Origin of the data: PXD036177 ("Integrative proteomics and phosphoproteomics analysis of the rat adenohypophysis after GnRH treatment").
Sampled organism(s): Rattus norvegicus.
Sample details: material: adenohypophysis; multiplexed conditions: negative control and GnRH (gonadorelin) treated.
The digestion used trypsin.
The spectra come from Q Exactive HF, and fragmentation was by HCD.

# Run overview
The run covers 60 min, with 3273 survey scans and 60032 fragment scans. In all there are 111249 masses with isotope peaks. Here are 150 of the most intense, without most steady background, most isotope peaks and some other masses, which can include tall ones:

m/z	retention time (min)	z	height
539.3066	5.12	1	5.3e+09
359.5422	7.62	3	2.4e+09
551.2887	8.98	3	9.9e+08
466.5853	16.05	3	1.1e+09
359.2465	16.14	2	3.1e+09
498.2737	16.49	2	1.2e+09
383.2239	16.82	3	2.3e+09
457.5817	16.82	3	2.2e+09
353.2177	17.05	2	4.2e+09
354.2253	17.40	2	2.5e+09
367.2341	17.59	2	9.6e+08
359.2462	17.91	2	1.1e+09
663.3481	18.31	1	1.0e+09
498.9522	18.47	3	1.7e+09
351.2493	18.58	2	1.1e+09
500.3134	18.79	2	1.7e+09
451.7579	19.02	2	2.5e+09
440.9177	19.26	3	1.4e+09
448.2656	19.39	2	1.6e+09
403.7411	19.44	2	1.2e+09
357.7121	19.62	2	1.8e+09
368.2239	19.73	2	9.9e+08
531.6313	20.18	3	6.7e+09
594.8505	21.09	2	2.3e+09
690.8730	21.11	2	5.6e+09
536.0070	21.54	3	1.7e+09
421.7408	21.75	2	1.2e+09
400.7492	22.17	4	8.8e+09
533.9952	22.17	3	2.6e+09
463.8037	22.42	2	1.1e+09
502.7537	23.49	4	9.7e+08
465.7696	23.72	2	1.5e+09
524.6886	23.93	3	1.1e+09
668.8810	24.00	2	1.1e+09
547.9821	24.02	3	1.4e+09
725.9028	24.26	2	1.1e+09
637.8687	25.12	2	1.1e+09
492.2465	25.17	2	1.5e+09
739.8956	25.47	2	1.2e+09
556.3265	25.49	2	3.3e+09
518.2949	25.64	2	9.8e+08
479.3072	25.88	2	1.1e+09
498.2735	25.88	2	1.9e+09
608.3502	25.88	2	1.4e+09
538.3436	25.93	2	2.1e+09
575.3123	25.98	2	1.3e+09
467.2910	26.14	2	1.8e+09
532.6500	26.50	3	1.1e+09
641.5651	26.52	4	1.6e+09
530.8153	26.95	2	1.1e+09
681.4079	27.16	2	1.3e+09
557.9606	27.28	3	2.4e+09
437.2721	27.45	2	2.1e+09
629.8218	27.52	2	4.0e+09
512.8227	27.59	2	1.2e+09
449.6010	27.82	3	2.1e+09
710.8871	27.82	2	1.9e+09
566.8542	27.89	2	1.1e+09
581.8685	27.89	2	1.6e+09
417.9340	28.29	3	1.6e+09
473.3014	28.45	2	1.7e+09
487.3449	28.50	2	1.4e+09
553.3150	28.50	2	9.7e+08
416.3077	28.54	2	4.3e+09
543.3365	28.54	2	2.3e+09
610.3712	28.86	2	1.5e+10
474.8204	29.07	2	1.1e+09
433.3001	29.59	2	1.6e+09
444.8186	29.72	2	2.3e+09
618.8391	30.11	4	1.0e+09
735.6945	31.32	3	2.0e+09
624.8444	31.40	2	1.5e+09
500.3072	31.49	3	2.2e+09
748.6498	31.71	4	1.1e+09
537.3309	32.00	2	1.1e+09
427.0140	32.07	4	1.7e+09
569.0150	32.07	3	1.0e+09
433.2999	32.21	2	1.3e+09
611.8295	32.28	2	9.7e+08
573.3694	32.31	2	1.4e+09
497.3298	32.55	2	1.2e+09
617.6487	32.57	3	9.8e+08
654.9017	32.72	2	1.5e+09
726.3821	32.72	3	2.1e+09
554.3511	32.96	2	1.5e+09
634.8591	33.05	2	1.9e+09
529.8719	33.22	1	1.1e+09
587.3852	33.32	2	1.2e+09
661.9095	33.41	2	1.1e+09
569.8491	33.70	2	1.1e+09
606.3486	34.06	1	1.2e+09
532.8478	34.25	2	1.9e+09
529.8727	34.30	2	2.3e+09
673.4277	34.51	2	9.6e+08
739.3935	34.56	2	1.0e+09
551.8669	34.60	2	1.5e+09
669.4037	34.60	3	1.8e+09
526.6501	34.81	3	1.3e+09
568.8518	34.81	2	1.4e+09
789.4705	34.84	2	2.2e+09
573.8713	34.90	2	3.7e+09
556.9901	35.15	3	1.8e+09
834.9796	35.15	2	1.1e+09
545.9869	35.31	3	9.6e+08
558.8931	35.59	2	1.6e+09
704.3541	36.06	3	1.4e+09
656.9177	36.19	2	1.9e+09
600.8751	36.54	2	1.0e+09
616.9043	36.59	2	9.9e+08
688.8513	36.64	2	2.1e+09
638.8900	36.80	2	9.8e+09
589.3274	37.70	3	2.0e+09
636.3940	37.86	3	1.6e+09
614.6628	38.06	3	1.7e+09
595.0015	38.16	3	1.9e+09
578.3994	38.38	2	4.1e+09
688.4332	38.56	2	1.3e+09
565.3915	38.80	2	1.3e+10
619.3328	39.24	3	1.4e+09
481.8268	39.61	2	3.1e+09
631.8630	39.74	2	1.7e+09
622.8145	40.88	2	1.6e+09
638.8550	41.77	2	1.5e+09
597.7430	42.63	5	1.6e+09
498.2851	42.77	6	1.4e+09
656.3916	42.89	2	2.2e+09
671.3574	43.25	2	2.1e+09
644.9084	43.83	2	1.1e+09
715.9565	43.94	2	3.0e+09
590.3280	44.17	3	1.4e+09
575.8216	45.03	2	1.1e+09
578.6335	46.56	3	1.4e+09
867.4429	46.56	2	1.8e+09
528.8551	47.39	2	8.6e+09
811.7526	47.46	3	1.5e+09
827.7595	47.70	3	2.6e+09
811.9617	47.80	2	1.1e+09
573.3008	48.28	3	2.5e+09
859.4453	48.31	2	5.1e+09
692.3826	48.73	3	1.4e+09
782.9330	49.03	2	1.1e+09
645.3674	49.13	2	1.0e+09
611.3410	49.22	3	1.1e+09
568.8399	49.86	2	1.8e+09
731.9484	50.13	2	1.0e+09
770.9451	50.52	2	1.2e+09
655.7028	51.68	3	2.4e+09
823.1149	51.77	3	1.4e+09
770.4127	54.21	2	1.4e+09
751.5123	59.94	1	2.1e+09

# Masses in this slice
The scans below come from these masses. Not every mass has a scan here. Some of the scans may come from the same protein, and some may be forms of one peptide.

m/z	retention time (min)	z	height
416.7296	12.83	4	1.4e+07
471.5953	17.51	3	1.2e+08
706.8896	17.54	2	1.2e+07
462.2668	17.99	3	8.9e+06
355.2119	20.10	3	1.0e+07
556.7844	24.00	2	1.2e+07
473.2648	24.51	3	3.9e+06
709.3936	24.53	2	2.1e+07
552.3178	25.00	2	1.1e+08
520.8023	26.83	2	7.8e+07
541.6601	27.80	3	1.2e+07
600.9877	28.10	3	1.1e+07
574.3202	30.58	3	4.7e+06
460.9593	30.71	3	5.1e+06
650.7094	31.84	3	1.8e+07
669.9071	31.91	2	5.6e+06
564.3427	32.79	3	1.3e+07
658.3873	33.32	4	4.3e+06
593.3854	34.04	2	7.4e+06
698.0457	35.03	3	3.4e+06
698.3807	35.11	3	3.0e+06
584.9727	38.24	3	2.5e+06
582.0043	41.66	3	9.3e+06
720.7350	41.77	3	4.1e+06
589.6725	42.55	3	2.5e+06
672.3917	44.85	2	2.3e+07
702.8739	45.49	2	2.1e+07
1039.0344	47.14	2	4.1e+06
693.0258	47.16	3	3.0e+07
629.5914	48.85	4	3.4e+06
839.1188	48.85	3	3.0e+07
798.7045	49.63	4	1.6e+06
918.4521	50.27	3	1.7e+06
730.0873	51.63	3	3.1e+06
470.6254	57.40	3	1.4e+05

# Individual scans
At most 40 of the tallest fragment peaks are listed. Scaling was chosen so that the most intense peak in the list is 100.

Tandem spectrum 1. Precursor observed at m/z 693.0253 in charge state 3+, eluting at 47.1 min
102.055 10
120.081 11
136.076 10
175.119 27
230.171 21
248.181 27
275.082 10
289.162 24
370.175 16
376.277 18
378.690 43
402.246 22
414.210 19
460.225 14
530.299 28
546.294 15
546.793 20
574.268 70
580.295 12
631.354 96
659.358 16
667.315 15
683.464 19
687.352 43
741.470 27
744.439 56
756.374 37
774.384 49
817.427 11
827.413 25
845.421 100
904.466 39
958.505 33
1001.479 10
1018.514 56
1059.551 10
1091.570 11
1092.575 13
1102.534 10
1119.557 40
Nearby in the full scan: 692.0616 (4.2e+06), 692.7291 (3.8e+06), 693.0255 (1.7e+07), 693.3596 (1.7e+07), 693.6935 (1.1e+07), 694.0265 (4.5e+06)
Assignments:
| m/z | ion |
|---|---|
| 175.12 | y1 +R |
| 289.16 | y2 +N |
| 402.25 | y3 +L |
| 631.35 | y5 +TQ |
| 744.44 | y6 +I |
| 904.47 | y7 +C[Carbamidomethyl] |
| 1018.51 | y8 +N |
| 1119.56 | y9 +T |
| 460.23 | b2 +[TMT6plex]-DD |
| 574.27 | b3 +N |
| 687.35 | b4 +I |
| 774.38 | b5 +S |
| 845.42 | b6 +A |
| 958.51 | b7 +L |
| 1059.55 | b8 +T |
| 1001.48 | y8-NH3 |
| 1102.53 | y9-NH3 |
| 756.37 | b5-H2O |
| 827.41 | b6-H2O |
| 659.36 | a4 |
| 817.43 | a6 |
| 275.08 | internal NC[Carbamidomethyl] |
| 230.17 | intact tag |
Proposed sequence: [TMT6plex]-DDNISALTNC[Carbamidomethyl]ITQLNR
Confidence in the match: confident
Protein: MIA SH3 domain ER export factor 3 (Mia3, A0ABK0LMS4)

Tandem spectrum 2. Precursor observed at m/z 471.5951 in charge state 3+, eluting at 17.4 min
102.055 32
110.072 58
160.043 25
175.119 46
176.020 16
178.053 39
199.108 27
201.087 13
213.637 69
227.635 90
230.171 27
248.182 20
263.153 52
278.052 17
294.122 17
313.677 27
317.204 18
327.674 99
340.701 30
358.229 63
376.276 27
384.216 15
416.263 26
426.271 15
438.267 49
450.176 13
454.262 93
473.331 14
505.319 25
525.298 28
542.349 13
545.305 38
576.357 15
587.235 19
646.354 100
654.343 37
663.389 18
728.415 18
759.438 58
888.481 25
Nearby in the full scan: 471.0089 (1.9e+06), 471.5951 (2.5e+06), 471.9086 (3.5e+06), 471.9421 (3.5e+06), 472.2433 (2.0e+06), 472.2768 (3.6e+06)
Assignments:
| m/z | ion |
|---|---|
| 175.12 | y1 +R |
| 416.26 | y3 +QI |
| 545.31 | y4 +E |
| 646.35 | y5 +T |
| 759.44 | y6 +L |
| 888.48 | y7 +E |
| 317.20 | b1 +[TMT6plex]-S |
| 454.26 | b2 +H |
| 227.64 | b2(2+) |
| 525.30 | b3 +A |
| 263.15 | b3(2+) |
| 654.34 | b4 +E |
| 327.67 | b4(2+) |
| 384.22 | b5(2+) +L |
| 426.27 | a2 |
| 201.09 | internal AE |
| 102.06 | imm. E |
| 110.07 | imm. H |
| 230.17 | intact tag |
Proposed sequence: [TMT6plex]-SHAELTEQIR
Confidence in the match: confident
Protein: MIA SH3 domain ER export factor 3 (Mia3, A0ABK0LMS4)
Likely also present: [TMT6plex]-VNVEGVHC[Carbamidomethyl]DR/3 at m/z 471.91, with y3 450.18, b3 542.35, y4 587.24, b5 728.42

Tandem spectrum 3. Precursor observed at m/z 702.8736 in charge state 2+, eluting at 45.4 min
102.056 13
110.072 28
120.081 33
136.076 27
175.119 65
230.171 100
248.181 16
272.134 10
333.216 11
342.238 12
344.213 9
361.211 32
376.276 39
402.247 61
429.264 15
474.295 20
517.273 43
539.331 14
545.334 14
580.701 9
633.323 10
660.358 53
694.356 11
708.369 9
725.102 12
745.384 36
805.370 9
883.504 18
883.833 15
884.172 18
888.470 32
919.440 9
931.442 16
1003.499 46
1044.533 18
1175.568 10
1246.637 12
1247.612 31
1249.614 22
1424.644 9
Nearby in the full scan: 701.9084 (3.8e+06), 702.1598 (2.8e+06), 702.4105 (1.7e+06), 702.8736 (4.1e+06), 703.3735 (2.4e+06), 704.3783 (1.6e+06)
Assignments:
| m/z | ion |
|---|---|
| 175.12 | y1 +R |
| 402.25 | y3 +LN |
| 517.27 | y4 +D |
| 745.38 | y6 +LD |
| 931.44 | y8 +AD |
| 1044.53 | y9 +L |
| 361.21 | b1 +[TMT6plex]-M |
| 474.30 | b2 +L |
| 545.33 | b3 +A |
| 660.36 | b4 +D |
| 888.47 | b6 +LD |
| 1003.50 | b7 +D |
| 272.13 | y2-NH3 |
| 333.22 | a1 |
| 694.36 | p-NH3(2+) |
| 230.17 | intact tag |
Proposed sequence: [TMT6plex]-MLADLDDLNR
Confidence in the match: confident
Protein: FYVE and coiled-coil domain-containing protein 1 (Fyco1, D3Z9D2)

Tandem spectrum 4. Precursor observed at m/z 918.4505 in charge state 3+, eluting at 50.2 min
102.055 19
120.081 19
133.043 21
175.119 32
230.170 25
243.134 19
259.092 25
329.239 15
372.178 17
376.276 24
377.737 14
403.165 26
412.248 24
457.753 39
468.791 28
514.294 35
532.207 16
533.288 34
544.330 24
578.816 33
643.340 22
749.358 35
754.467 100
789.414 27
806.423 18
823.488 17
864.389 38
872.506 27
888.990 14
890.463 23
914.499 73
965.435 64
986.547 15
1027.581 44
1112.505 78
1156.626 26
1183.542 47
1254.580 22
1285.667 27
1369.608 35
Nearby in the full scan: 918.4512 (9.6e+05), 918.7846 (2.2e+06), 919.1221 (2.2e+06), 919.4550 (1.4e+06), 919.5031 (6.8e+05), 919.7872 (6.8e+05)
Assignments:
| m/z | ion |
|---|---|
| 175.12 | y1 +R |
| 533.29 | y4 +C[Carbamidomethyl]VV |
| 749.36 | y6 +TD |
| 864.39 | y7 +D |
| 965.44 | y8 +T |
| 1112.51 | y9 +F |
| 1183.54 | y10 +A |
| 1254.58 | y11 +A |
| 1369.61 | y12 +D |
| 329.24 | b1 +[TMT6plex]-V |
| 544.33 | b4 +GTG |
| 754.47 | b6 +PI |
| 914.50 | b7 +C[Carbamidomethyl] |
| 1027.58 | b8 +L |
| 1156.63 | b9 +E |
| 1285.67 | b10 +E |
| 243.13 | internal LE |
| 259.09 | internal EE |
| 372.18 | internal LEE |
| 403.17 | internal C[Carbamidomethyl]LE |
| 532.21 | internal C[Carbamidomethyl]LEE |
| 102.06 | imm. E |
| 120.08 | imm. F |
| 133.04 | imm. C(cam) |
| 230.17 | intact tag |
Proposed sequence: [TMT6plex]-VGTGPIC[Carbamidomethyl]LEEVDAAFTDTDC[Carbamidomethyl]VVR
Confidence in the match: confident
Protein: Ubiquitin carboxyl-terminal hydrolase 19 (Usp19, Q6J1Y9)

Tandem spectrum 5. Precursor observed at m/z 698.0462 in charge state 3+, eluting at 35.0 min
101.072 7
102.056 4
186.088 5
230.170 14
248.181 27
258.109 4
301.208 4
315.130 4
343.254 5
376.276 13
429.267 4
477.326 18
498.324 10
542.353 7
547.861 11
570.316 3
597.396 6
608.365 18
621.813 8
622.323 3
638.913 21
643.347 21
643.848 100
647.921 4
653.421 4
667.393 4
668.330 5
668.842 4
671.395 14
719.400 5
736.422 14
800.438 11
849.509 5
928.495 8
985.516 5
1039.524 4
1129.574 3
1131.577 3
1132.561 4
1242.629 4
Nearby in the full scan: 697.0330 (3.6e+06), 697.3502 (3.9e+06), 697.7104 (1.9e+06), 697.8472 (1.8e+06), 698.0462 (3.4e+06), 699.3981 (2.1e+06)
Assignments:
| m/z | ion |
|---|---|
| 376.28 | y1 +K[TMT6plex] |
| 477.33 | y2 +T |
| 608.37 | y3 +M |
| 736.42 | y4 +Q |
| 849.51 | y5 +L |
| 301.21 | b1 +[TMT6plex]-A |
| 429.27 | b2 +Q |
| 542.35 | b3 +L |
| 671.40 | b4 +E |
| 800.44 | b5 +E |
| 928.50 | b6 +Q |
| 985.52 | b7 +G |
| 1242.63 | b9 +QE |
| 719.40 | y4-NH3 |
| 315.13 | internal EQG |
| 101.07 | imm. Q |
| 102.06 | imm. E |
| 230.17 | intact tag |
Proposed sequence: [TMT6plex]-AQLEEQGQELQMTK[TMT6plex] as its M+1 isotope
Confidence in the match: confident
Protein: FYVE and coiled-coil domain-containing protein 1 (Fyco1, D3Z9D2)

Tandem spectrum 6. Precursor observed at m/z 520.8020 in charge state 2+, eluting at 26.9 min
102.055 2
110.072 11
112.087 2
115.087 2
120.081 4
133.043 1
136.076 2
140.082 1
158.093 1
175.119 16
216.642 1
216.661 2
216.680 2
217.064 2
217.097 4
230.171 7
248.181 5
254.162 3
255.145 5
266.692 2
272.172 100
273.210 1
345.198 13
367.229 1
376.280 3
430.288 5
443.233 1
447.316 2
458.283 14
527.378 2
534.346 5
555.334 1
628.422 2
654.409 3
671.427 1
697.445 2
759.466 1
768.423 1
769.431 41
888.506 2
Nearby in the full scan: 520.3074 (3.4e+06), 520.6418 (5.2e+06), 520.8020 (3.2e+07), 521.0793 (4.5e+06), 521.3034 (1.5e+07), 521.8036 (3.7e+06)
Assignments:
| m/z | ion |
|---|---|
| 175.12 | y1 +R |
| 272.17 | y2 +P |
| 345.20 | b1 +[TMT6plex]-D |
| 458.28 | b2 +L |
| 555.33 | b3 +P |
| 654.41 | b4 +V |
| 769.43 | b5 +D |
| 158.09 | y1-NH3 |
| 254.16 | y2-H2O |
| 255.15 | y2-NH3 |
| 430.29 | a2 |
| 112.09 | imm. R-NH3 |
| 230.17 | intact tag |
Proposed sequence: [TMT6plex]-DLPVDPR
Confidence in the match: fairly confident
Protein: MIA SH3 domain ER export factor 3 (Mia3, A0ABK0LMS4)
Likely also present: [TMT6plex]-VVVTMEHSAK[TMT6plex]/3 at m/z 520.31, with y2 447.32, b3 527.38, y3 534.35, b4 628.42, b5 759.47, b6 888.51

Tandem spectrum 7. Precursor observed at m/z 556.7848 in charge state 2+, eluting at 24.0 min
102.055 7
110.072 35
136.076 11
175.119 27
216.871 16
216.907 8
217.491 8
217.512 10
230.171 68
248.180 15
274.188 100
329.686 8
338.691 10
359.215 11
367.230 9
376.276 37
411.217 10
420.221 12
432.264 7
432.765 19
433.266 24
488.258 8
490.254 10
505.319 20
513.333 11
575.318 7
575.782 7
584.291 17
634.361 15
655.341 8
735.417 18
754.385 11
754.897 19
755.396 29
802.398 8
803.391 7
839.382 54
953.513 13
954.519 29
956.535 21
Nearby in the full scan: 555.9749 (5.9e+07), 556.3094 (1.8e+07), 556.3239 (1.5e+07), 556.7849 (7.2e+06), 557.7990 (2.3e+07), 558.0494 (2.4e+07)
Assignments:
| m/z | ion |
|---|---|
| 175.12 | y1 +R |
| 274.19 | y2 +V |
| 490.25 | b2 +[TMT6plex]-ME |
| 839.38 | b5 +YAD |
| 102.06 | imm. E |
| 136.08 | imm. Y |
| 230.17 | intact tag |
Proposed sequence: [TMT6plex]-MEYADVR
Confidence in the match: fairly confident
Protein: Geranylgeranyl transferase type-2 subunit alpha (Rabggta, Q08602)

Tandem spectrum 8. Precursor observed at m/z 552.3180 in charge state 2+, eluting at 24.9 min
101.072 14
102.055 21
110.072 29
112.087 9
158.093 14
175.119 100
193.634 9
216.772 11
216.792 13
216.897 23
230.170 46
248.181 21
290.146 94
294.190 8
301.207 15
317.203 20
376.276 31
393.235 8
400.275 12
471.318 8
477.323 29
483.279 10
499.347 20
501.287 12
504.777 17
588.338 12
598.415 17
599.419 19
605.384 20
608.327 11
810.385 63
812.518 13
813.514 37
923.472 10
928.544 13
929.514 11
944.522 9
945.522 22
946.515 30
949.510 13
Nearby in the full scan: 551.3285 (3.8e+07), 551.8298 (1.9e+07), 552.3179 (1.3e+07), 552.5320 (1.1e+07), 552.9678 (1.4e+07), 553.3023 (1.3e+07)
Assignments: no ion series assigned
Proposed sequence: none found

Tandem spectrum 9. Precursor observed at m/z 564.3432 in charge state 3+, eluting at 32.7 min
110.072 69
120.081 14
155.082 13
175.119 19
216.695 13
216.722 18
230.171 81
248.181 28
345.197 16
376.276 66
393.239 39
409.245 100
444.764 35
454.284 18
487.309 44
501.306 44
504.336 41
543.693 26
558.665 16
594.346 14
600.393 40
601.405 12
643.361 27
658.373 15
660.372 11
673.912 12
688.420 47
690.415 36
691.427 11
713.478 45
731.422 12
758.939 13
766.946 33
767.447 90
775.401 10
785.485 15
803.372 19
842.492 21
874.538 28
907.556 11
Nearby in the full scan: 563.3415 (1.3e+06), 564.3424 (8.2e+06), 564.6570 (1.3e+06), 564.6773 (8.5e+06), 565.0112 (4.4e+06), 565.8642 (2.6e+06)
Assignments:
| m/z | ion |
|---|---|
| 376.28 | y1 +K[TMT6plex] |
| 504.34 | y2 +Q |
| 690.42 | y3 +W |
| 874.54 | y5 +AL |
| 673.91 | y7(2+) +K[TMT6plex]D |
| 345.20 | b1 +[TMT6plex]-D |
| 409.25 | b3(2+) +K[TMT6plex]D |
| 444.76 | b4(2+) +A |
| 501.31 | b5(2+) +L |
| 594.35 | b6(2+) +W |
| 658.37 | b7(2+) +Q |
| 487.31 | y2-NH3 |
| 785.49 | y4-H2O |
| 558.67 | p-NH3(3+) |
| 230.17 | intact tag |
Proposed sequence: [TMT6plex]-DK[TMT6plex]DALWQK[TMT6plex]
Confidence in the match: confident
Protein: FYVE and coiled-coil domain-containing protein 1 (Fyco1, D3Z9D2)

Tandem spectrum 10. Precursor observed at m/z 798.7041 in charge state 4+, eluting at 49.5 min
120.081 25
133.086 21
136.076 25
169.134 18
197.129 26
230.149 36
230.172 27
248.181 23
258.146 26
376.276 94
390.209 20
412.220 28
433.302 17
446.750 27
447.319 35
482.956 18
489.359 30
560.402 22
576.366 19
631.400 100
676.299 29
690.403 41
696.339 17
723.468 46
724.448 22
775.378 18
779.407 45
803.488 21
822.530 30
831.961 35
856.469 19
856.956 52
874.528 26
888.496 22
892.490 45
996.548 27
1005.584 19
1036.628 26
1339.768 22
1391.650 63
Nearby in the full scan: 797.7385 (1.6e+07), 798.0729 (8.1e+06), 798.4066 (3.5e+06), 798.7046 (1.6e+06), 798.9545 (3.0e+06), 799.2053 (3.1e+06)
Assignments:
| m/z | ion |
|---|---|
| 376.28 | y1 +K[TMT6plex] |
| 447.32 | y2 +A |
| 576.37 | y3 +E |
| 690.40 | y4 +N |
| 803.49 | y5 +L |
| 874.53 | y6 +A |
| 831.96 | b11(2+) |
| 888.50 | b12(2+) +L |
| 996.55 | b14(2+) +SE |
| 230.17 | intact tag |
Proposed sequence: [TMT6plex]-LK[TMT6plex]DVISM[Oxidation]NASELSEVQVALNEAK[TMT6plex]
Confidence in the match: fairly confident
Protein: MIA SH3 domain ER export factor 3 (Mia3, A0ABK0LMS4)

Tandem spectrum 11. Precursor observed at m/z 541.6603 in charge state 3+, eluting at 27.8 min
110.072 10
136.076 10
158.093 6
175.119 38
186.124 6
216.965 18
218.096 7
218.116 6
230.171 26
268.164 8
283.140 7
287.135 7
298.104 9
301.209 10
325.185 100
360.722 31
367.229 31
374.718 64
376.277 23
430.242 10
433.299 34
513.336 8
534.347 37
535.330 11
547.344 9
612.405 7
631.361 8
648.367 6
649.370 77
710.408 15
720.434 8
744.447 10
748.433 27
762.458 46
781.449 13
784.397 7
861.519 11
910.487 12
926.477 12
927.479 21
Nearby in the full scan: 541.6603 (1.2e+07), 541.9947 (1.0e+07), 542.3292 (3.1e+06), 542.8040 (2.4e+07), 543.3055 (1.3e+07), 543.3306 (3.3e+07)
Assignments:
| m/z | ion |
|---|---|
| 376.28 | y1 +K[TMT6plex] |
| 433.30 | y2 +G |
| 534.35 | y3 +T |
| 762.46 | y5 +LD |
| 367.23 | b1 +[TMT6plex]-H |
| 268.16 | b3(2+) +PA |
| 649.37 | b4 +N |
| 325.19 | b4(2+) |
| 748.43 | b5 +V |
| 374.72 | b5(2+) |
| 861.52 | b6 +I |
| 631.36 | y4-H2O |
| 744.45 | y5-H2O |
| 720.43 | a5 |
| 283.14 | internal PAN |
| 110.07 | imm. H |
| 230.17 | intact tag |
Proposed sequence: [TMT6plex]-HPANVILDTGK[TMT6plex]
Confidence in the match: confident
Protein: MIA SH3 domain ER export factor 3 (Mia3, A0ABK0LMS4)

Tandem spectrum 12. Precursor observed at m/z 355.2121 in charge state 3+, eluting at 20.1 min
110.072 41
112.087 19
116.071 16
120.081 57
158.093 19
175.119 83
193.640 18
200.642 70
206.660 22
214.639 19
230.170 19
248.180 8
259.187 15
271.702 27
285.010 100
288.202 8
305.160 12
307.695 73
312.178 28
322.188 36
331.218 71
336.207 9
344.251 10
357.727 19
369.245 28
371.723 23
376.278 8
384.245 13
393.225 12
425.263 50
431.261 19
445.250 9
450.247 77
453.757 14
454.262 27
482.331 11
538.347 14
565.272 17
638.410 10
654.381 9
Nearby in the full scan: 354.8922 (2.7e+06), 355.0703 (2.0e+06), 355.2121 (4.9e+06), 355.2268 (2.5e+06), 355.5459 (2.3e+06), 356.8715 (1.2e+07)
Assignments:
| m/z | ion |
|---|---|
| 175.12 | y1 +R |
| 322.19 | y2 +F |
| 393.23 | y3 +A |
| 450.25 | y4 +G |
| 565.27 | y5 +D |
| 193.64 | b1(2+) +[TMT6plex]-R |
| 307.70 | b3(2+) +LD |
| 336.21 | b4(2+) +G |
| 371.72 | b5(2+) +A |
| 158.09 | y1-NH3 |
| 305.16 | y2-NH3 |
| 482.33 | b2-NH3 |
| 654.38 | b4-NH3 |
| 112.09 | imm. R-NH3 |
| 120.08 | imm. F |
| 230.17 | intact tag |
Proposed sequence: [TMT6plex]-RLDGAFR
Confidence in the match: confident
Protein: YTH domain-containing family protein (Ythdf1, F7F2Q6)

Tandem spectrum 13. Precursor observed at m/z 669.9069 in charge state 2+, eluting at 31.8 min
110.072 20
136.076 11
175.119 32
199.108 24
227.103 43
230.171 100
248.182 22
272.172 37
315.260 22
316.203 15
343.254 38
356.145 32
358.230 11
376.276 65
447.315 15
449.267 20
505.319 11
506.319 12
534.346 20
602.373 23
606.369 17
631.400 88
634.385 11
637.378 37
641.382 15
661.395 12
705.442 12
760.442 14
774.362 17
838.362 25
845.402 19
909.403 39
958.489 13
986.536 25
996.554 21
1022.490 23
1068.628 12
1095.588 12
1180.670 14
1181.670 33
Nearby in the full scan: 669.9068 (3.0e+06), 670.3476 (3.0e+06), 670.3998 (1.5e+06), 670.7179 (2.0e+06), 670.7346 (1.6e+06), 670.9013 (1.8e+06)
Assignments:
| m/z | ion |
|---|---|
| 376.28 | y1 +K[TMT6plex] |
| 505.32 | y2 +E |
| 606.37 | y3 +T |
| 705.44 | y4 +V |
| 996.55 | y6 +YQ |
| 343.25 | b1 +[TMT6plex]-I |
| 506.32 | b2 +Y |
| 634.39 | b3 +Q |
| 315.26 | a1 |
| 661.40 | p-NH3(2+) |
| 136.08 | imm. Y |
| 230.17 | intact tag |
Proposed sequence: [TMT6plex]-IYQVTEK[TMT6plex]
Confidence in the match: confident
Protein: MIA SH3 domain ER export factor 3 (Mia3, A0ABK0LMS4)

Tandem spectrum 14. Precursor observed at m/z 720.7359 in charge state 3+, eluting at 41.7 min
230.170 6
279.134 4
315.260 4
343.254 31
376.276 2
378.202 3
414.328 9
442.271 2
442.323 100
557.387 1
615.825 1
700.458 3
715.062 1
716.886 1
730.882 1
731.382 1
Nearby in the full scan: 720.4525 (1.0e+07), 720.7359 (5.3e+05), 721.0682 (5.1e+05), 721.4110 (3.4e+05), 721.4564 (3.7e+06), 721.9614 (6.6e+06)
Assignments:
| m/z | ion |
|---|---|
| 715.06 | p-NH3(3+) |
| 230.17 | intact tag |
Proposed sequence: [TMT6plex]-K[TMT6plex]EQLQQQIEEWSR
Confidence in the match: tentative
Protein: MIA SH3 domain ER export factor 3 (Mia3, A0ABK0LMS4), if the peptide is right

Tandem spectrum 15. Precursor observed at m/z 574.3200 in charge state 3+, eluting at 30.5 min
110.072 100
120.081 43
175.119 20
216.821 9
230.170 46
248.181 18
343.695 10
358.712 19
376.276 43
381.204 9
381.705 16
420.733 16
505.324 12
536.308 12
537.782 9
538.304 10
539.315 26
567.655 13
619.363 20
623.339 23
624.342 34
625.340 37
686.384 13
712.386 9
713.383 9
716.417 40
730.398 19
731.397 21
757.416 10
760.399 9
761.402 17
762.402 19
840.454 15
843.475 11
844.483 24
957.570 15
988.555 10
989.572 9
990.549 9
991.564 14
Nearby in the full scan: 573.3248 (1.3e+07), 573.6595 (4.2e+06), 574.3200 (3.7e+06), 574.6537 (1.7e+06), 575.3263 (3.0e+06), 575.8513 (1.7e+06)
Assignments:
| m/z | ion |
|---|---|
| 376.28 | y1 +K[TMT6plex] |
| 505.32 | y2 +E |
| 619.36 | y3 +N |
| 716.42 | y4 +P |
| 358.71 | y4(2+) |
| 539.32 | b3 +[TMT6plex]-HTA |
| 686.38 | b4 +F |
| 343.70 | b4(2+) |
| 757.42 | b5 +A |
| 840.45 | b6-H2O |
| 420.73 | b6-H2O(2+) |
| 110.07 | imm. H |
| 120.08 | imm. F |
| 230.17 | intact tag |
Proposed sequence: [TMT6plex]-HTAFATFPNEK[TMT6plex]
Confidence in the match: confident
Protein: RNA-binding region-containing protein 3 (Rnpc3, Q4G055)

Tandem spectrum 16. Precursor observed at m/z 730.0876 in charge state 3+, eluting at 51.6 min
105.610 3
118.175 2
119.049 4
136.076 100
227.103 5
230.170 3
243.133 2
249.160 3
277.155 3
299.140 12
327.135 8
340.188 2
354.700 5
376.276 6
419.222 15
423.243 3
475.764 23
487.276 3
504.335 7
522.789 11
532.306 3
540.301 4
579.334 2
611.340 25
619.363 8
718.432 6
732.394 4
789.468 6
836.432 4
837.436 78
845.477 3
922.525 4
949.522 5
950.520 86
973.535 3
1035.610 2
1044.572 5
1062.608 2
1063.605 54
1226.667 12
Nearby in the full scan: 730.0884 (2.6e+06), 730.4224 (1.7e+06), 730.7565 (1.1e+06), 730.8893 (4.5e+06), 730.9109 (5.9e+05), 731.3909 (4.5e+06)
Assignments:
| m/z | ion |
|---|---|
| 376.28 | y1 +K[TMT6plex] |
| 504.34 | y2 +Q |
| 619.36 | y3 +D |
| 718.43 | y4 +V |
| 789.47 | y5 +A |
| 732.39 | b4 |
| 845.48 | b5 +L |
| 973.54 | b6 +Q |
| 1044.57 | b7 +A |
| 230.17 | intact tag |
Proposed sequence: [TMT6plex]-LQTC[Carbamidomethyl]LQALELAVDQK[TMT6plex]
Confidence in the match: fairly confident
Protein: FYVE and coiled-coil domain-containing protein 1 (Fyco1, D3Z9D2)

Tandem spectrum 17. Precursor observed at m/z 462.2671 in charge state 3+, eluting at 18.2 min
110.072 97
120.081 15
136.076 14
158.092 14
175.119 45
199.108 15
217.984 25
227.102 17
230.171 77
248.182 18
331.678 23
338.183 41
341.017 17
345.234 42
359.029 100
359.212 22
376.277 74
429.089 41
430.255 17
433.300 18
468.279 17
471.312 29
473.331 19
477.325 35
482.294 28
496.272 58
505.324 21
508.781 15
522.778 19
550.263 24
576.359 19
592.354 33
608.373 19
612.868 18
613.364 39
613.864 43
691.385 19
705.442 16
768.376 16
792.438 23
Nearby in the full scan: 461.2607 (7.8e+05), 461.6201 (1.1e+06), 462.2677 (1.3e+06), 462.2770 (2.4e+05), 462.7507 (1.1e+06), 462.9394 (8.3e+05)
Assignments:
| m/z | ion |
|---|---|
| 376.28 | y1 +K[TMT6plex] |
| 477.33 | y2 +T |
| 592.35 | y3 +D |
| 705.44 | y4 +L |
| 359.21 | b1 +[TMT6plex]-E |
| 496.27 | b2 +H |
| 331.68 | b4-H2O(2+) |
| 468.28 | a2 |
| 110.07 | imm. H |
| 230.17 | intact tag |
Proposed sequence: [TMT6plex]-EHPSLDTK[TMT6plex]
Confidence in the match: fairly confident
Protein: FYVE and coiled-coil domain-containing protein 1 (Fyco1, D3Z9D2)

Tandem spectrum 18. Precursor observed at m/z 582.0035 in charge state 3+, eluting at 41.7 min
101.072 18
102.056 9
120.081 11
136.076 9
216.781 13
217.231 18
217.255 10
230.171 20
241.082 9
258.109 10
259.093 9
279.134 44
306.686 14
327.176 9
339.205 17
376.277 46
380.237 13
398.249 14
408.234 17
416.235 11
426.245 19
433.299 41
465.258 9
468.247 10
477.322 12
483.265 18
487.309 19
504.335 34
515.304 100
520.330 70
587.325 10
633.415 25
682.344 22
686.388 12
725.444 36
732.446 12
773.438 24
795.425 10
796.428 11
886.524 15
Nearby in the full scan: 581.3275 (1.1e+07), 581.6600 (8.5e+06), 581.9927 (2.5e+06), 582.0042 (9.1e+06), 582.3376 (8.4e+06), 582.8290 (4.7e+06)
Assignments:
| m/z | ion |
|---|---|
| 376.28 | y1 +K[TMT6plex] |
| 433.30 | y2 +G |
| 520.33 | y3 +S |
| 633.42 | y4 +L |
| 416.24 | b2 +[TMT6plex]-DA |
| 515.30 | b3 +V |
| 725.44 | b5 +PL |
| 487.31 | a3 |
| 241.08 | internal EE-H2O |
| 258.11 | internal QE |
| 259.09 | internal EE |
| 339.21 | internal PLQ |
| 468.25 | internal PLQE |
| 101.07 | imm. Q |
| 102.06 | imm. E |
| 230.17 | intact tag |
Proposed sequence: [TMT6plex]-DAVPLQEELSGK[TMT6plex]
Confidence in the match: confident
Protein: FYVE and coiled-coil domain-containing protein 1 (Fyco1, D3Z9D2)

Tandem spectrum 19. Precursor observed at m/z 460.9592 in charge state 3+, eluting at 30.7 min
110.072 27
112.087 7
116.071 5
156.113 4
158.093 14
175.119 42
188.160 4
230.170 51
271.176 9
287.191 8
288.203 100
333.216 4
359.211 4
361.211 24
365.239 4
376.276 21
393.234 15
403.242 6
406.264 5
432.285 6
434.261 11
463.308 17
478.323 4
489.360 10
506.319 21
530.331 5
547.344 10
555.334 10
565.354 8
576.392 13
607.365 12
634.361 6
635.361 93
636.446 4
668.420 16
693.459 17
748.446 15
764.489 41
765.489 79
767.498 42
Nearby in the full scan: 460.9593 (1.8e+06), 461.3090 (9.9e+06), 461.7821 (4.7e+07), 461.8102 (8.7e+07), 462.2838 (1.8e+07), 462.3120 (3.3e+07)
Assignments:
| m/z | ion |
|---|---|
| 376.28 | y1 +K[TMT6plex] |
| 463.31 | y2 +S |
| 576.39 | y3 +I |
| 359.21 | b1 +[TMT6plex]-E |
| 555.33 | b3 +PV |
| 668.42 | b4 +I |
| 403.24 | b5(2+) +H |
| 110.07 | imm. H |
| 230.17 | intact tag |
Proposed sequence: [TMT6plex]-EPVIHISK[TMT6plex]
Confidence in the match: fairly confident
Protein: MIA SH3 domain ER export factor 3 (Mia3, A0ABK0LMS4)

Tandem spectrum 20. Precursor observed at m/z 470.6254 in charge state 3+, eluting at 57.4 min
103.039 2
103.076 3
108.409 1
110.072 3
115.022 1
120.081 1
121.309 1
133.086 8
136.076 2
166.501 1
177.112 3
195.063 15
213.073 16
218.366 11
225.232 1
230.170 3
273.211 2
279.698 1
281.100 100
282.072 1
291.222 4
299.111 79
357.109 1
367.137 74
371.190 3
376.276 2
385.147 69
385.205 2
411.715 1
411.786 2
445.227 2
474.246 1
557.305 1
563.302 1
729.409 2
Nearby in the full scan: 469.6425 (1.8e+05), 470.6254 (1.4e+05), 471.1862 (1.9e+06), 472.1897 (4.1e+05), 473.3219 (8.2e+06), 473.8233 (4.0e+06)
Assignments: no ion series assigned
Proposed sequence: no confident match

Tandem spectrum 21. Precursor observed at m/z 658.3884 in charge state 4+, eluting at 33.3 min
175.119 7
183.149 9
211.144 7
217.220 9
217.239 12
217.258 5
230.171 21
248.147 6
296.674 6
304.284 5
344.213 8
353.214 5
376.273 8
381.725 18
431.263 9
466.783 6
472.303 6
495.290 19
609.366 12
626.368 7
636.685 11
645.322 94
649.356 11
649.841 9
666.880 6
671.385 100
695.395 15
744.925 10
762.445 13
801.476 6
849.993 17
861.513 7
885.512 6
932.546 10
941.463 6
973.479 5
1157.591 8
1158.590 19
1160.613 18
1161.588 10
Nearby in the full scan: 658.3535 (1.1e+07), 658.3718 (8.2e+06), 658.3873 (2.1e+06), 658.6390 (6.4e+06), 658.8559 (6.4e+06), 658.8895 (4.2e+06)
Assignments:
| m/z | ion |
|---|---|
| 376.27 | y1 +K[TMT6plex] |
| 609.37 | y7(2+) |
| 666.88 | y8(2+) +N[Deamidated] |
| 695.40 | y9(2+) +G |
| 744.93 | y10(2+) +V |
| 801.48 | y11(2+) +L |
| 849.99 | y12(2+) +P |
| 885.51 | y13(2+) +A |
| 495.29 | b2 +[TMT6plex]-HQ |
| 248.15 | b2(2+) |
| 296.67 | b3(2+) +P |
| 353.21 | b4(2+) +L |
| 762.45 | b5 +G |
| 381.73 | b5(2+) |
| 861.51 | b6 +V |
| 431.26 | b6(2+) |
| 932.55 | b7 +A |
| 466.78 | b7(2+) |
| 344.21 | b4-H2O(2+) |
| 230.17 | intact tag |
Proposed sequence: [TMT6plex]-HQPLGVAPLVGN[Deamidated]NK[TMT6plex]PDASK[TMT6plex]
Confidence in the match: fairly confident
Alternatives: [TMT6plex]-HQPLGVAPLVGNN[Deamidated]K[TMT6plex]PDASK[TMT6plex], doubtful
Positional isomers that this scan does not fully resolve.
Protein: MIA SH3 domain ER export factor 3 (Mia3, A0ABK0LMS4)

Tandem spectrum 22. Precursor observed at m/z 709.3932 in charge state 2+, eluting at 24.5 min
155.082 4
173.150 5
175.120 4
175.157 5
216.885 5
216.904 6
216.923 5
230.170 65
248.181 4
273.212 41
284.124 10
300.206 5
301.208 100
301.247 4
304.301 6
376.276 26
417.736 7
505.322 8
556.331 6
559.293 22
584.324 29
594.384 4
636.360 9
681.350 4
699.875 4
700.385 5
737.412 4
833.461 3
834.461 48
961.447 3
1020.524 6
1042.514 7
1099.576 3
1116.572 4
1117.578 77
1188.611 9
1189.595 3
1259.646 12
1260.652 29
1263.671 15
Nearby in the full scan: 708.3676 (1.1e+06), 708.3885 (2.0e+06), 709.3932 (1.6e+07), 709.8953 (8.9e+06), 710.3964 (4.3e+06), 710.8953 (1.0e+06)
Assignments:
| m/z | ion |
|---|---|
| 376.28 | y1 +K[TMT6plex] |
| 505.32 | y2 +E |
| 636.36 | y3 +M |
| 737.41 | y4 +T |
| 834.46 | y5 +P |
| 417.74 | y5(2+) |
| 1020.52 | y7 +GE |
| 1117.58 | y8 +P |
| 559.29 | y8(2+) |
| 301.21 | b1 +[TMT6plex]-A |
| 584.32 | b4 +PGE |
| 1042.51 | b8 |
| 1099.58 | y8-H2O |
| 273.21 | a1 |
| 556.33 | a4 |
| 700.39 | p-H2O(2+) |
| 155.08 | internal PG |
| 284.12 | internal PGE |
| 230.17 | intact tag |
Proposed sequence: [TMT6plex]-APGEPTMEK[TMT6plex]
Confidence in the match: confident
Protein: MIA SH3 domain ER export factor 3 (Mia3, A0ABK0LMS4)

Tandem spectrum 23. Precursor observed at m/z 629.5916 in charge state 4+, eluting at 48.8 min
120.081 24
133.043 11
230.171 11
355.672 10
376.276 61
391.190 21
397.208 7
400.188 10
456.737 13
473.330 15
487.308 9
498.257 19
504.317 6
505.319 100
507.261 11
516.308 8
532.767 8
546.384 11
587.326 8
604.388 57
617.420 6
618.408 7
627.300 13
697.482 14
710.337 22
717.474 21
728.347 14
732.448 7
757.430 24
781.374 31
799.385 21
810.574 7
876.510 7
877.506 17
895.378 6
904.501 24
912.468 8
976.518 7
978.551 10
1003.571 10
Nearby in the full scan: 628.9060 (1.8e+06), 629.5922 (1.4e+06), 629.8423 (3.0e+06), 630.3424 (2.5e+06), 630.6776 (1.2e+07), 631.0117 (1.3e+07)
Assignments:
| m/z | ion |
|---|---|
| 376.28 | y1 +K[TMT6plex] |
| 505.32 | y2 +E |
| 618.41 | y3 +I |
| 976.52 | y7 |
| 587.33 | b3 +[TMT6plex]-EID |
| 757.43 | b5 +LG |
| 904.50 | b6 +F |
| 1003.57 | b7 +V |
| 487.31 | y2-H2O |
| 876.51 | a6 |
| 120.08 | imm. F |
| 230.17 | intact tag |
Proposed sequence: [TMT6plex]-EIDLGFVPEGGPVGADDIEK[TMT6plex]
Confidence in the match: fairly confident
Protein: MIA SH3 domain ER export factor 3 (Mia3, A0ABK0LMS4)
Likely also present: [TMT6plex]-ILGLAIESQDAGIK[TMT6plex]/3 at m/z 629.39, with y3 546.38, y4 617.42, b5 697.48, y5 732.45

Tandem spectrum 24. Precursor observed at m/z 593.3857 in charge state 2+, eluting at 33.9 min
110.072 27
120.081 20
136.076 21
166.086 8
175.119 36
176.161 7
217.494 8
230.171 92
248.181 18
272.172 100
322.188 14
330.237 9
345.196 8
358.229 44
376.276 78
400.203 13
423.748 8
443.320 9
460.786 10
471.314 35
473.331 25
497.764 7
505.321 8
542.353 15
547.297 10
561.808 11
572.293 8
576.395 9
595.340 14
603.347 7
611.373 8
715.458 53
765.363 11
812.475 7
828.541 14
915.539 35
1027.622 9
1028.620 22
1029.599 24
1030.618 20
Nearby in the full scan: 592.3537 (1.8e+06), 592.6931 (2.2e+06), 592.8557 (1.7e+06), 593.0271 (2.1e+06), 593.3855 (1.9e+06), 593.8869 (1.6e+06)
Assignments: no ion series assigned
Proposed sequence: unidentified

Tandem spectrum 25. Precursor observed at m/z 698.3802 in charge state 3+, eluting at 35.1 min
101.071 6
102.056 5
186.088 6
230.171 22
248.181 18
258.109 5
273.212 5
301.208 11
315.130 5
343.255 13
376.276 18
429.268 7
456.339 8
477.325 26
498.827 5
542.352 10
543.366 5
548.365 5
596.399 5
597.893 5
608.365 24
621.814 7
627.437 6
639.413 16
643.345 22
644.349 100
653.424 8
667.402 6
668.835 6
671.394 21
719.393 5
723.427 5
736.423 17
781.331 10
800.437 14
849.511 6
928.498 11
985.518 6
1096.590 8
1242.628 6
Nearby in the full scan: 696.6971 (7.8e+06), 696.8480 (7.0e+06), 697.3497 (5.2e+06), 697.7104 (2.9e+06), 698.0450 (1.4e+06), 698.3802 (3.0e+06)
Assignments:
| m/z | ion |
|---|---|
| 376.28 | y1 +K[TMT6plex] |
| 477.33 | y2 +T |
| 608.37 | y3 +M |
| 736.42 | y4 +Q |
| 849.51 | y5 +L |
| 301.21 | b1 +[TMT6plex]-A |
| 429.27 | b2 +Q |
| 542.35 | b3 +L |
| 671.39 | b4 +E |
| 800.44 | b5 +E |
| 928.50 | b6 +Q |
| 985.52 | b7 +G |
| 1242.63 | b9 +QE |
| 719.39 | y4-NH3 |
| 273.21 | a1 |
| 315.13 | internal EQG |
| 101.07 | imm. Q |
| 102.06 | imm. E |
| 230.17 | intact tag |
Proposed sequence: [TMT6plex]-AQLEEQGQELQMTK[TMT6plex] as its M+2 isotope
Confidence in the match: confident
Protein: FYVE and coiled-coil domain-containing protein 1 (Fyco1, D3Z9D2)

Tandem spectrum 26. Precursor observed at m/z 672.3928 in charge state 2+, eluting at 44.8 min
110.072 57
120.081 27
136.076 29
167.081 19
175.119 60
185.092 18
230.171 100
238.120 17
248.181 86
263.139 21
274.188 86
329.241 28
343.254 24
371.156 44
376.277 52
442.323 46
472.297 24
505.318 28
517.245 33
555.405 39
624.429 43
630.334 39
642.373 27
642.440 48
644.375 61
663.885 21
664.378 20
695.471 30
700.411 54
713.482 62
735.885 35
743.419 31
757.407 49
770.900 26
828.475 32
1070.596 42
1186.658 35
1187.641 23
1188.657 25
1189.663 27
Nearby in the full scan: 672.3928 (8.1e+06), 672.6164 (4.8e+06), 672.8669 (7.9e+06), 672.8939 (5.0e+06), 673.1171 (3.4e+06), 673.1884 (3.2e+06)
Assignments:
| m/z | ion |
|---|---|
| 175.12 | y1 +R |
| 274.19 | y2 +V |
| 644.38 | y5 +QLE |
| 343.25 | b1 +[TMT6plex]-L |
| 472.30 | b2 +E |
| 700.41 | b4 +LD |
| 828.48 | b5 +Q |
| 1070.60 | b7 +LE |
| 663.89 | p-NH3(2+) |
| 230.17 | intact tag |
Proposed sequence: [TMT6plex]-LELDQLEVR
Confidence in the match: confident
Protein: FYVE and coiled-coil domain-containing protein 1 (Fyco1, D3Z9D2)

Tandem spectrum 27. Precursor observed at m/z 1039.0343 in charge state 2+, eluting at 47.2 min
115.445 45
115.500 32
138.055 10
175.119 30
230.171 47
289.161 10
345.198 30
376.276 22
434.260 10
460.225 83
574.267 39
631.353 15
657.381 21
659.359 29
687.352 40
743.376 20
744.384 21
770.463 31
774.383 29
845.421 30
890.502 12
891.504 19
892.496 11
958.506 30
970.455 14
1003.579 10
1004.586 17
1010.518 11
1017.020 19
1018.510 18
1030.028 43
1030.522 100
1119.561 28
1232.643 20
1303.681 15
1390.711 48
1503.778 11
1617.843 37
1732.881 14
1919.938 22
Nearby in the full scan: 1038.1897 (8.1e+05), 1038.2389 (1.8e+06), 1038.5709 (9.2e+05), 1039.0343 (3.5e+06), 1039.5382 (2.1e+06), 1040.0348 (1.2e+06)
The same neutral mass as scan 1, in a different charge state and at about the same time. Shared peaks include that scan's b5, b6, b7, y1, y2, y5, y8 and y9.
Assignments:
| m/z | ion |
|---|---|
| 175.12 | y1 +R |
| 289.16 | y2 +N |
| 631.35 | y5 +TQL |
| 1018.51 | y8 +NC[Carbamidomethyl]I |
| 1119.56 | y9 +T |
| 1232.64 | y10 +L |
| 1303.68 | y11 +A |
| 1390.71 | y12 +S |
| 1617.84 | y14 +NI |
| 1732.88 | y15 +D |
| 345.20 | b1 +[TMT6plex]-D |
| 460.23 | b2 +D |
| 574.27 | b3 +N |
| 687.35 | b4 +I |
| 774.38 | b5 +S |
| 845.42 | b6 +A |
| 958.51 | b7 +L |
| 659.36 | a4 |
| 1030.03 | p-H2O(2+) |
| 1030.52 | p-NH3(2+) |
| 230.17 | intact tag |
Proposed sequence: [TMT6plex]-DDNISALTNC[Carbamidomethyl]ITQLNR
Confidence in the match: confident
Protein: MIA SH3 domain ER export factor 3 (Mia3, A0ABK0LMS4)

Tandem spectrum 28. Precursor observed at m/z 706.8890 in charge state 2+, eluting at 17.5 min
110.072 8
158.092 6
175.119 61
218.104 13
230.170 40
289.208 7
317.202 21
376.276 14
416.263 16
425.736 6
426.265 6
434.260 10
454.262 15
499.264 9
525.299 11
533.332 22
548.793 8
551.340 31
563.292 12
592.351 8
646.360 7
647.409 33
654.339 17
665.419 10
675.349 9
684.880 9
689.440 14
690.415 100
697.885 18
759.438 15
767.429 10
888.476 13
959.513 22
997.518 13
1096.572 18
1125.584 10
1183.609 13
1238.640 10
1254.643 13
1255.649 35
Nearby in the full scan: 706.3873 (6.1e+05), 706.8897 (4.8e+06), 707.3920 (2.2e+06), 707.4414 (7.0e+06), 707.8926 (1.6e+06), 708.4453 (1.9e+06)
The same neutral mass as scan 2, at another charge and at about the same time. Shared peaks include that scan's b2, b3, b4, y1, y3, y5, y6 and y7.
Assignments:
| m/z | ion |
|---|---|
| 175.12 | y1 +R |
| 416.26 | y3 +QI |
| 646.36 | y5 +TE |
| 759.44 | y6 +L |
| 888.48 | y7 +E |
| 959.51 | y8 +A |
| 1096.57 | y9 +H |
| 548.79 | y9(2+) |
| 317.20 | b1 +[TMT6plex]-S |
| 454.26 | b2 +H |
| 525.30 | b3 +A |
| 654.34 | b4 +E |
| 767.43 | b5 +L |
| 997.52 | b7 +TE |
| 499.26 | b7(2+) |
| 1125.58 | b8 +Q |
| 563.29 | b8(2+) |
| 1238.64 | b9 +I |
| 158.09 | y1-NH3 |
| 425.74 | b6-H2O(2+) |
| 289.21 | a1 |
| 426.27 | a2 |
| 697.89 | p-H2O(2+) |
| 110.07 | imm. H |
| 230.17 | intact tag |
Proposed sequence: [TMT6plex]-SHAELTEQIR
Confidence in the match: confident
Protein: MIA SH3 domain ER export factor 3 (Mia3, A0ABK0LMS4)

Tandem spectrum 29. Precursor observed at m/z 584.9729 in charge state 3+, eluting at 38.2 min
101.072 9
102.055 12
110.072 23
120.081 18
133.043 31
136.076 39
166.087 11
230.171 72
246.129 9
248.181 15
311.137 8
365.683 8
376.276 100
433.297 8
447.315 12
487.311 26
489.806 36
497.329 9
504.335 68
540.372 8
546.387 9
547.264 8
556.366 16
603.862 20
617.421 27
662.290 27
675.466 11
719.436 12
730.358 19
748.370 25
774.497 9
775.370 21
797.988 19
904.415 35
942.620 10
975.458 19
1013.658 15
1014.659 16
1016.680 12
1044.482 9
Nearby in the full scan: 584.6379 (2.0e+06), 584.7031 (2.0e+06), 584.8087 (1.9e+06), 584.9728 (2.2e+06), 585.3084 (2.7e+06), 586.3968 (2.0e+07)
Assignments:
| m/z | ion |
|---|---|
| 376.28 | y1 +K[TMT6plex] |
| 504.34 | y2 +Q |
| 617.42 | y3 +L |
| 748.37 | b4 |
| 487.31 | y2-NH3 |
| 730.36 | b4-H2O |
| 101.07 | imm. Q |
| 102.06 | imm. E |
| 230.17 | intact tag |
Proposed sequence: [TMT6plex]-IEEM[Oxidation]EEELQK[TMT6plex] as its M+1 isotope
Confidence in the match: doubtful
Protein: MIA SH3 domain ER export factor 3 (Mia3, A0ABK0LMS4), if the peptide is right

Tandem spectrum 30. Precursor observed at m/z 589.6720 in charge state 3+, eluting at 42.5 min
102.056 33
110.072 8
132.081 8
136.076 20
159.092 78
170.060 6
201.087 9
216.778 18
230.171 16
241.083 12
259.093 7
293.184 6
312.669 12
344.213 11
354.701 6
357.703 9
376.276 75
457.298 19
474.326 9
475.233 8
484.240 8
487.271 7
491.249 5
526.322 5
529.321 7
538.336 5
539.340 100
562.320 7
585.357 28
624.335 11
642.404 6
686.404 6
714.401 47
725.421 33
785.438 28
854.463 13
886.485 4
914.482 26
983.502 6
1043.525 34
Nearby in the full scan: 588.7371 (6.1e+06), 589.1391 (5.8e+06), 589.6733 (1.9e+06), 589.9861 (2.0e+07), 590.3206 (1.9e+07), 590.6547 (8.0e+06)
Assignments:
| m/z | ion |
|---|---|
| 376.28 | y1 +K[TMT6plex] |
| 539.34 | y2 +Y |
| 529.32 | b3 +[TMT6plex]-EGI |
| 642.40 | b4 +L |
| 102.06 | imm. E |
| 136.08 | imm. Y |
| 230.17 | intact tag |
Proposed sequence: [TMT6plex]-EGILQEESIYK[TMT6plex]
Confidence in the match: fairly confident
Protein: FYVE and coiled-coil domain-containing protein 1 (Fyco1, D3Z9D2)
Likely also present: [TMT6plex]-NLQEAEEWYK[TMT6plex]/3 at m/z 589.99, with b2 457.30, b3 585.36, b4 714.40, y3 725.42, b5 785.44, y4 854.46, b6 914.48, y5 983.50, b7 1043.53

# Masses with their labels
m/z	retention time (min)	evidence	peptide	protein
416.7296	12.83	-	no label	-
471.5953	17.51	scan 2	[TMT6plex]-SHAELTEQIR	Mia3
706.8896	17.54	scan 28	[TMT6plex]-SHAELTEQIR	Mia3
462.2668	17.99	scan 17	[TMT6plex]-EHPSLDTK[TMT6plex]	Fyco1
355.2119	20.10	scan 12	[TMT6plex]-RLDGAFR	Ythdf1
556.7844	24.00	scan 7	[TMT6plex]-MEYADVR	Rabggta
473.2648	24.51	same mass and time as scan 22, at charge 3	[TMT6plex]-APGEPTMEK[TMT6plex]	Mia3
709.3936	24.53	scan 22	[TMT6plex]-APGEPTMEK[TMT6plex]	Mia3
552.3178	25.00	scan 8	no label	-
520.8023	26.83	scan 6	[TMT6plex]-DLPVDPR	Mia3
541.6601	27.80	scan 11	[TMT6plex]-HPANVILDTGK[TMT6plex]	Mia3
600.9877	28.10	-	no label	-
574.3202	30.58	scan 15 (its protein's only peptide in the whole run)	[TMT6plex]-HTAFATFPNEK[TMT6plex]	Rnpc3 (rests on one peptide)
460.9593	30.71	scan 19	[TMT6plex]-EPVIHISK[TMT6plex]	Mia3
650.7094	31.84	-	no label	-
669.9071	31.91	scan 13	[TMT6plex]-IYQVTEK[TMT6plex]	Mia3
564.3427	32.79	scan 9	[TMT6plex]-DK[TMT6plex]DALWQK[TMT6plex]	Fyco1
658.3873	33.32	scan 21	[TMT6plex]-HQPLGVAPLVGN[Deamidated]NK[TMT6plex]PDASK[TMT6plex] (site uncertain)	Mia3
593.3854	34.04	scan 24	no label	-
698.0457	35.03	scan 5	[TMT6plex]-AQLEEQGQELQMTK[TMT6plex] as its M+1 isotope	Fyco1
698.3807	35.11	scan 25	[TMT6plex]-AQLEEQGQELQMTK[TMT6plex] as its M+2 isotope	Fyco1
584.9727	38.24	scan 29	[TMT6plex]-IEEM[Oxidation]EEELQK[TMT6plex] as its M+1 isotope (only a guess)	Mia3, if the peptide is right
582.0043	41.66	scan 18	[TMT6plex]-DAVPLQEELSGK[TMT6plex]	Fyco1
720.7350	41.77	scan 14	[TMT6plex]-K[TMT6plex]EQLQQQIEEWSR (uncertain)	Mia3, if the peptide is right
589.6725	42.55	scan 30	[TMT6plex]-EGILQEESIYK[TMT6plex]	Fyco1
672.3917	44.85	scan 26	[TMT6plex]-LELDQLEVR	Fyco1
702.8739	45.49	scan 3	[TMT6plex]-MLADLDDLNR	Fyco1
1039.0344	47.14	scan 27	[TMT6plex]-DDNISALTNC[Carbamidomethyl]ITQLNR	Mia3
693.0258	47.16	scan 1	[TMT6plex]-DDNISALTNC[Carbamidomethyl]ITQLNR	Mia3
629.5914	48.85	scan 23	[TMT6plex]-EIDLGFVPEGGPVGADDIEK[TMT6plex]	Mia3
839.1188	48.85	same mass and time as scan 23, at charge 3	[TMT6plex]-EIDLGFVPEGGPVGADDIEK[TMT6plex]	Mia3
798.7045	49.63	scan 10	[TMT6plex]-LK[TMT6plex]DVISM[Oxidation]NASELSEVQVALNEAK[TMT6plex]	Mia3
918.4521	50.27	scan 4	[TMT6plex]-VGTGPIC[Carbamidomethyl]LEEVDAAFTDTDC[Carbamidomethyl]VVR	Usp19
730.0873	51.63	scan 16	[TMT6plex]-LQTC[Carbamidomethyl]LQALELAVDQK[TMT6plex]	Fyco1
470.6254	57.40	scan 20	no label	-

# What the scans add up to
- Scans 1, 2, 6, 10, 11, 13, 19, 21, 22, 23, 27 and 28: 10 peptides of MIA SH3 domain ER export factor 3 (Mia3, A0ABK0LMS4). These scans cover residues 337-345, 519-526, 561-579, 765-775, 1126-1145, 1274-1280, 1380-1402, 1439-1448, 1465-1480 and 1887-1893 of its 1968 residues. Scans 14 and 29 may belong here too.
- Scans 3, 5, 9, 16, 17, 18, 25, 26 and 30: 8 peptides of FYVE and coiled-coil domain-containing protein 1 (Fyco1, D3Z9D2). These scans cover residues 236-244, 311-325, 369-376, 441-452, 825-835, 1003-1016, 1096-1105 and 1120-1127 of its 1451 residues.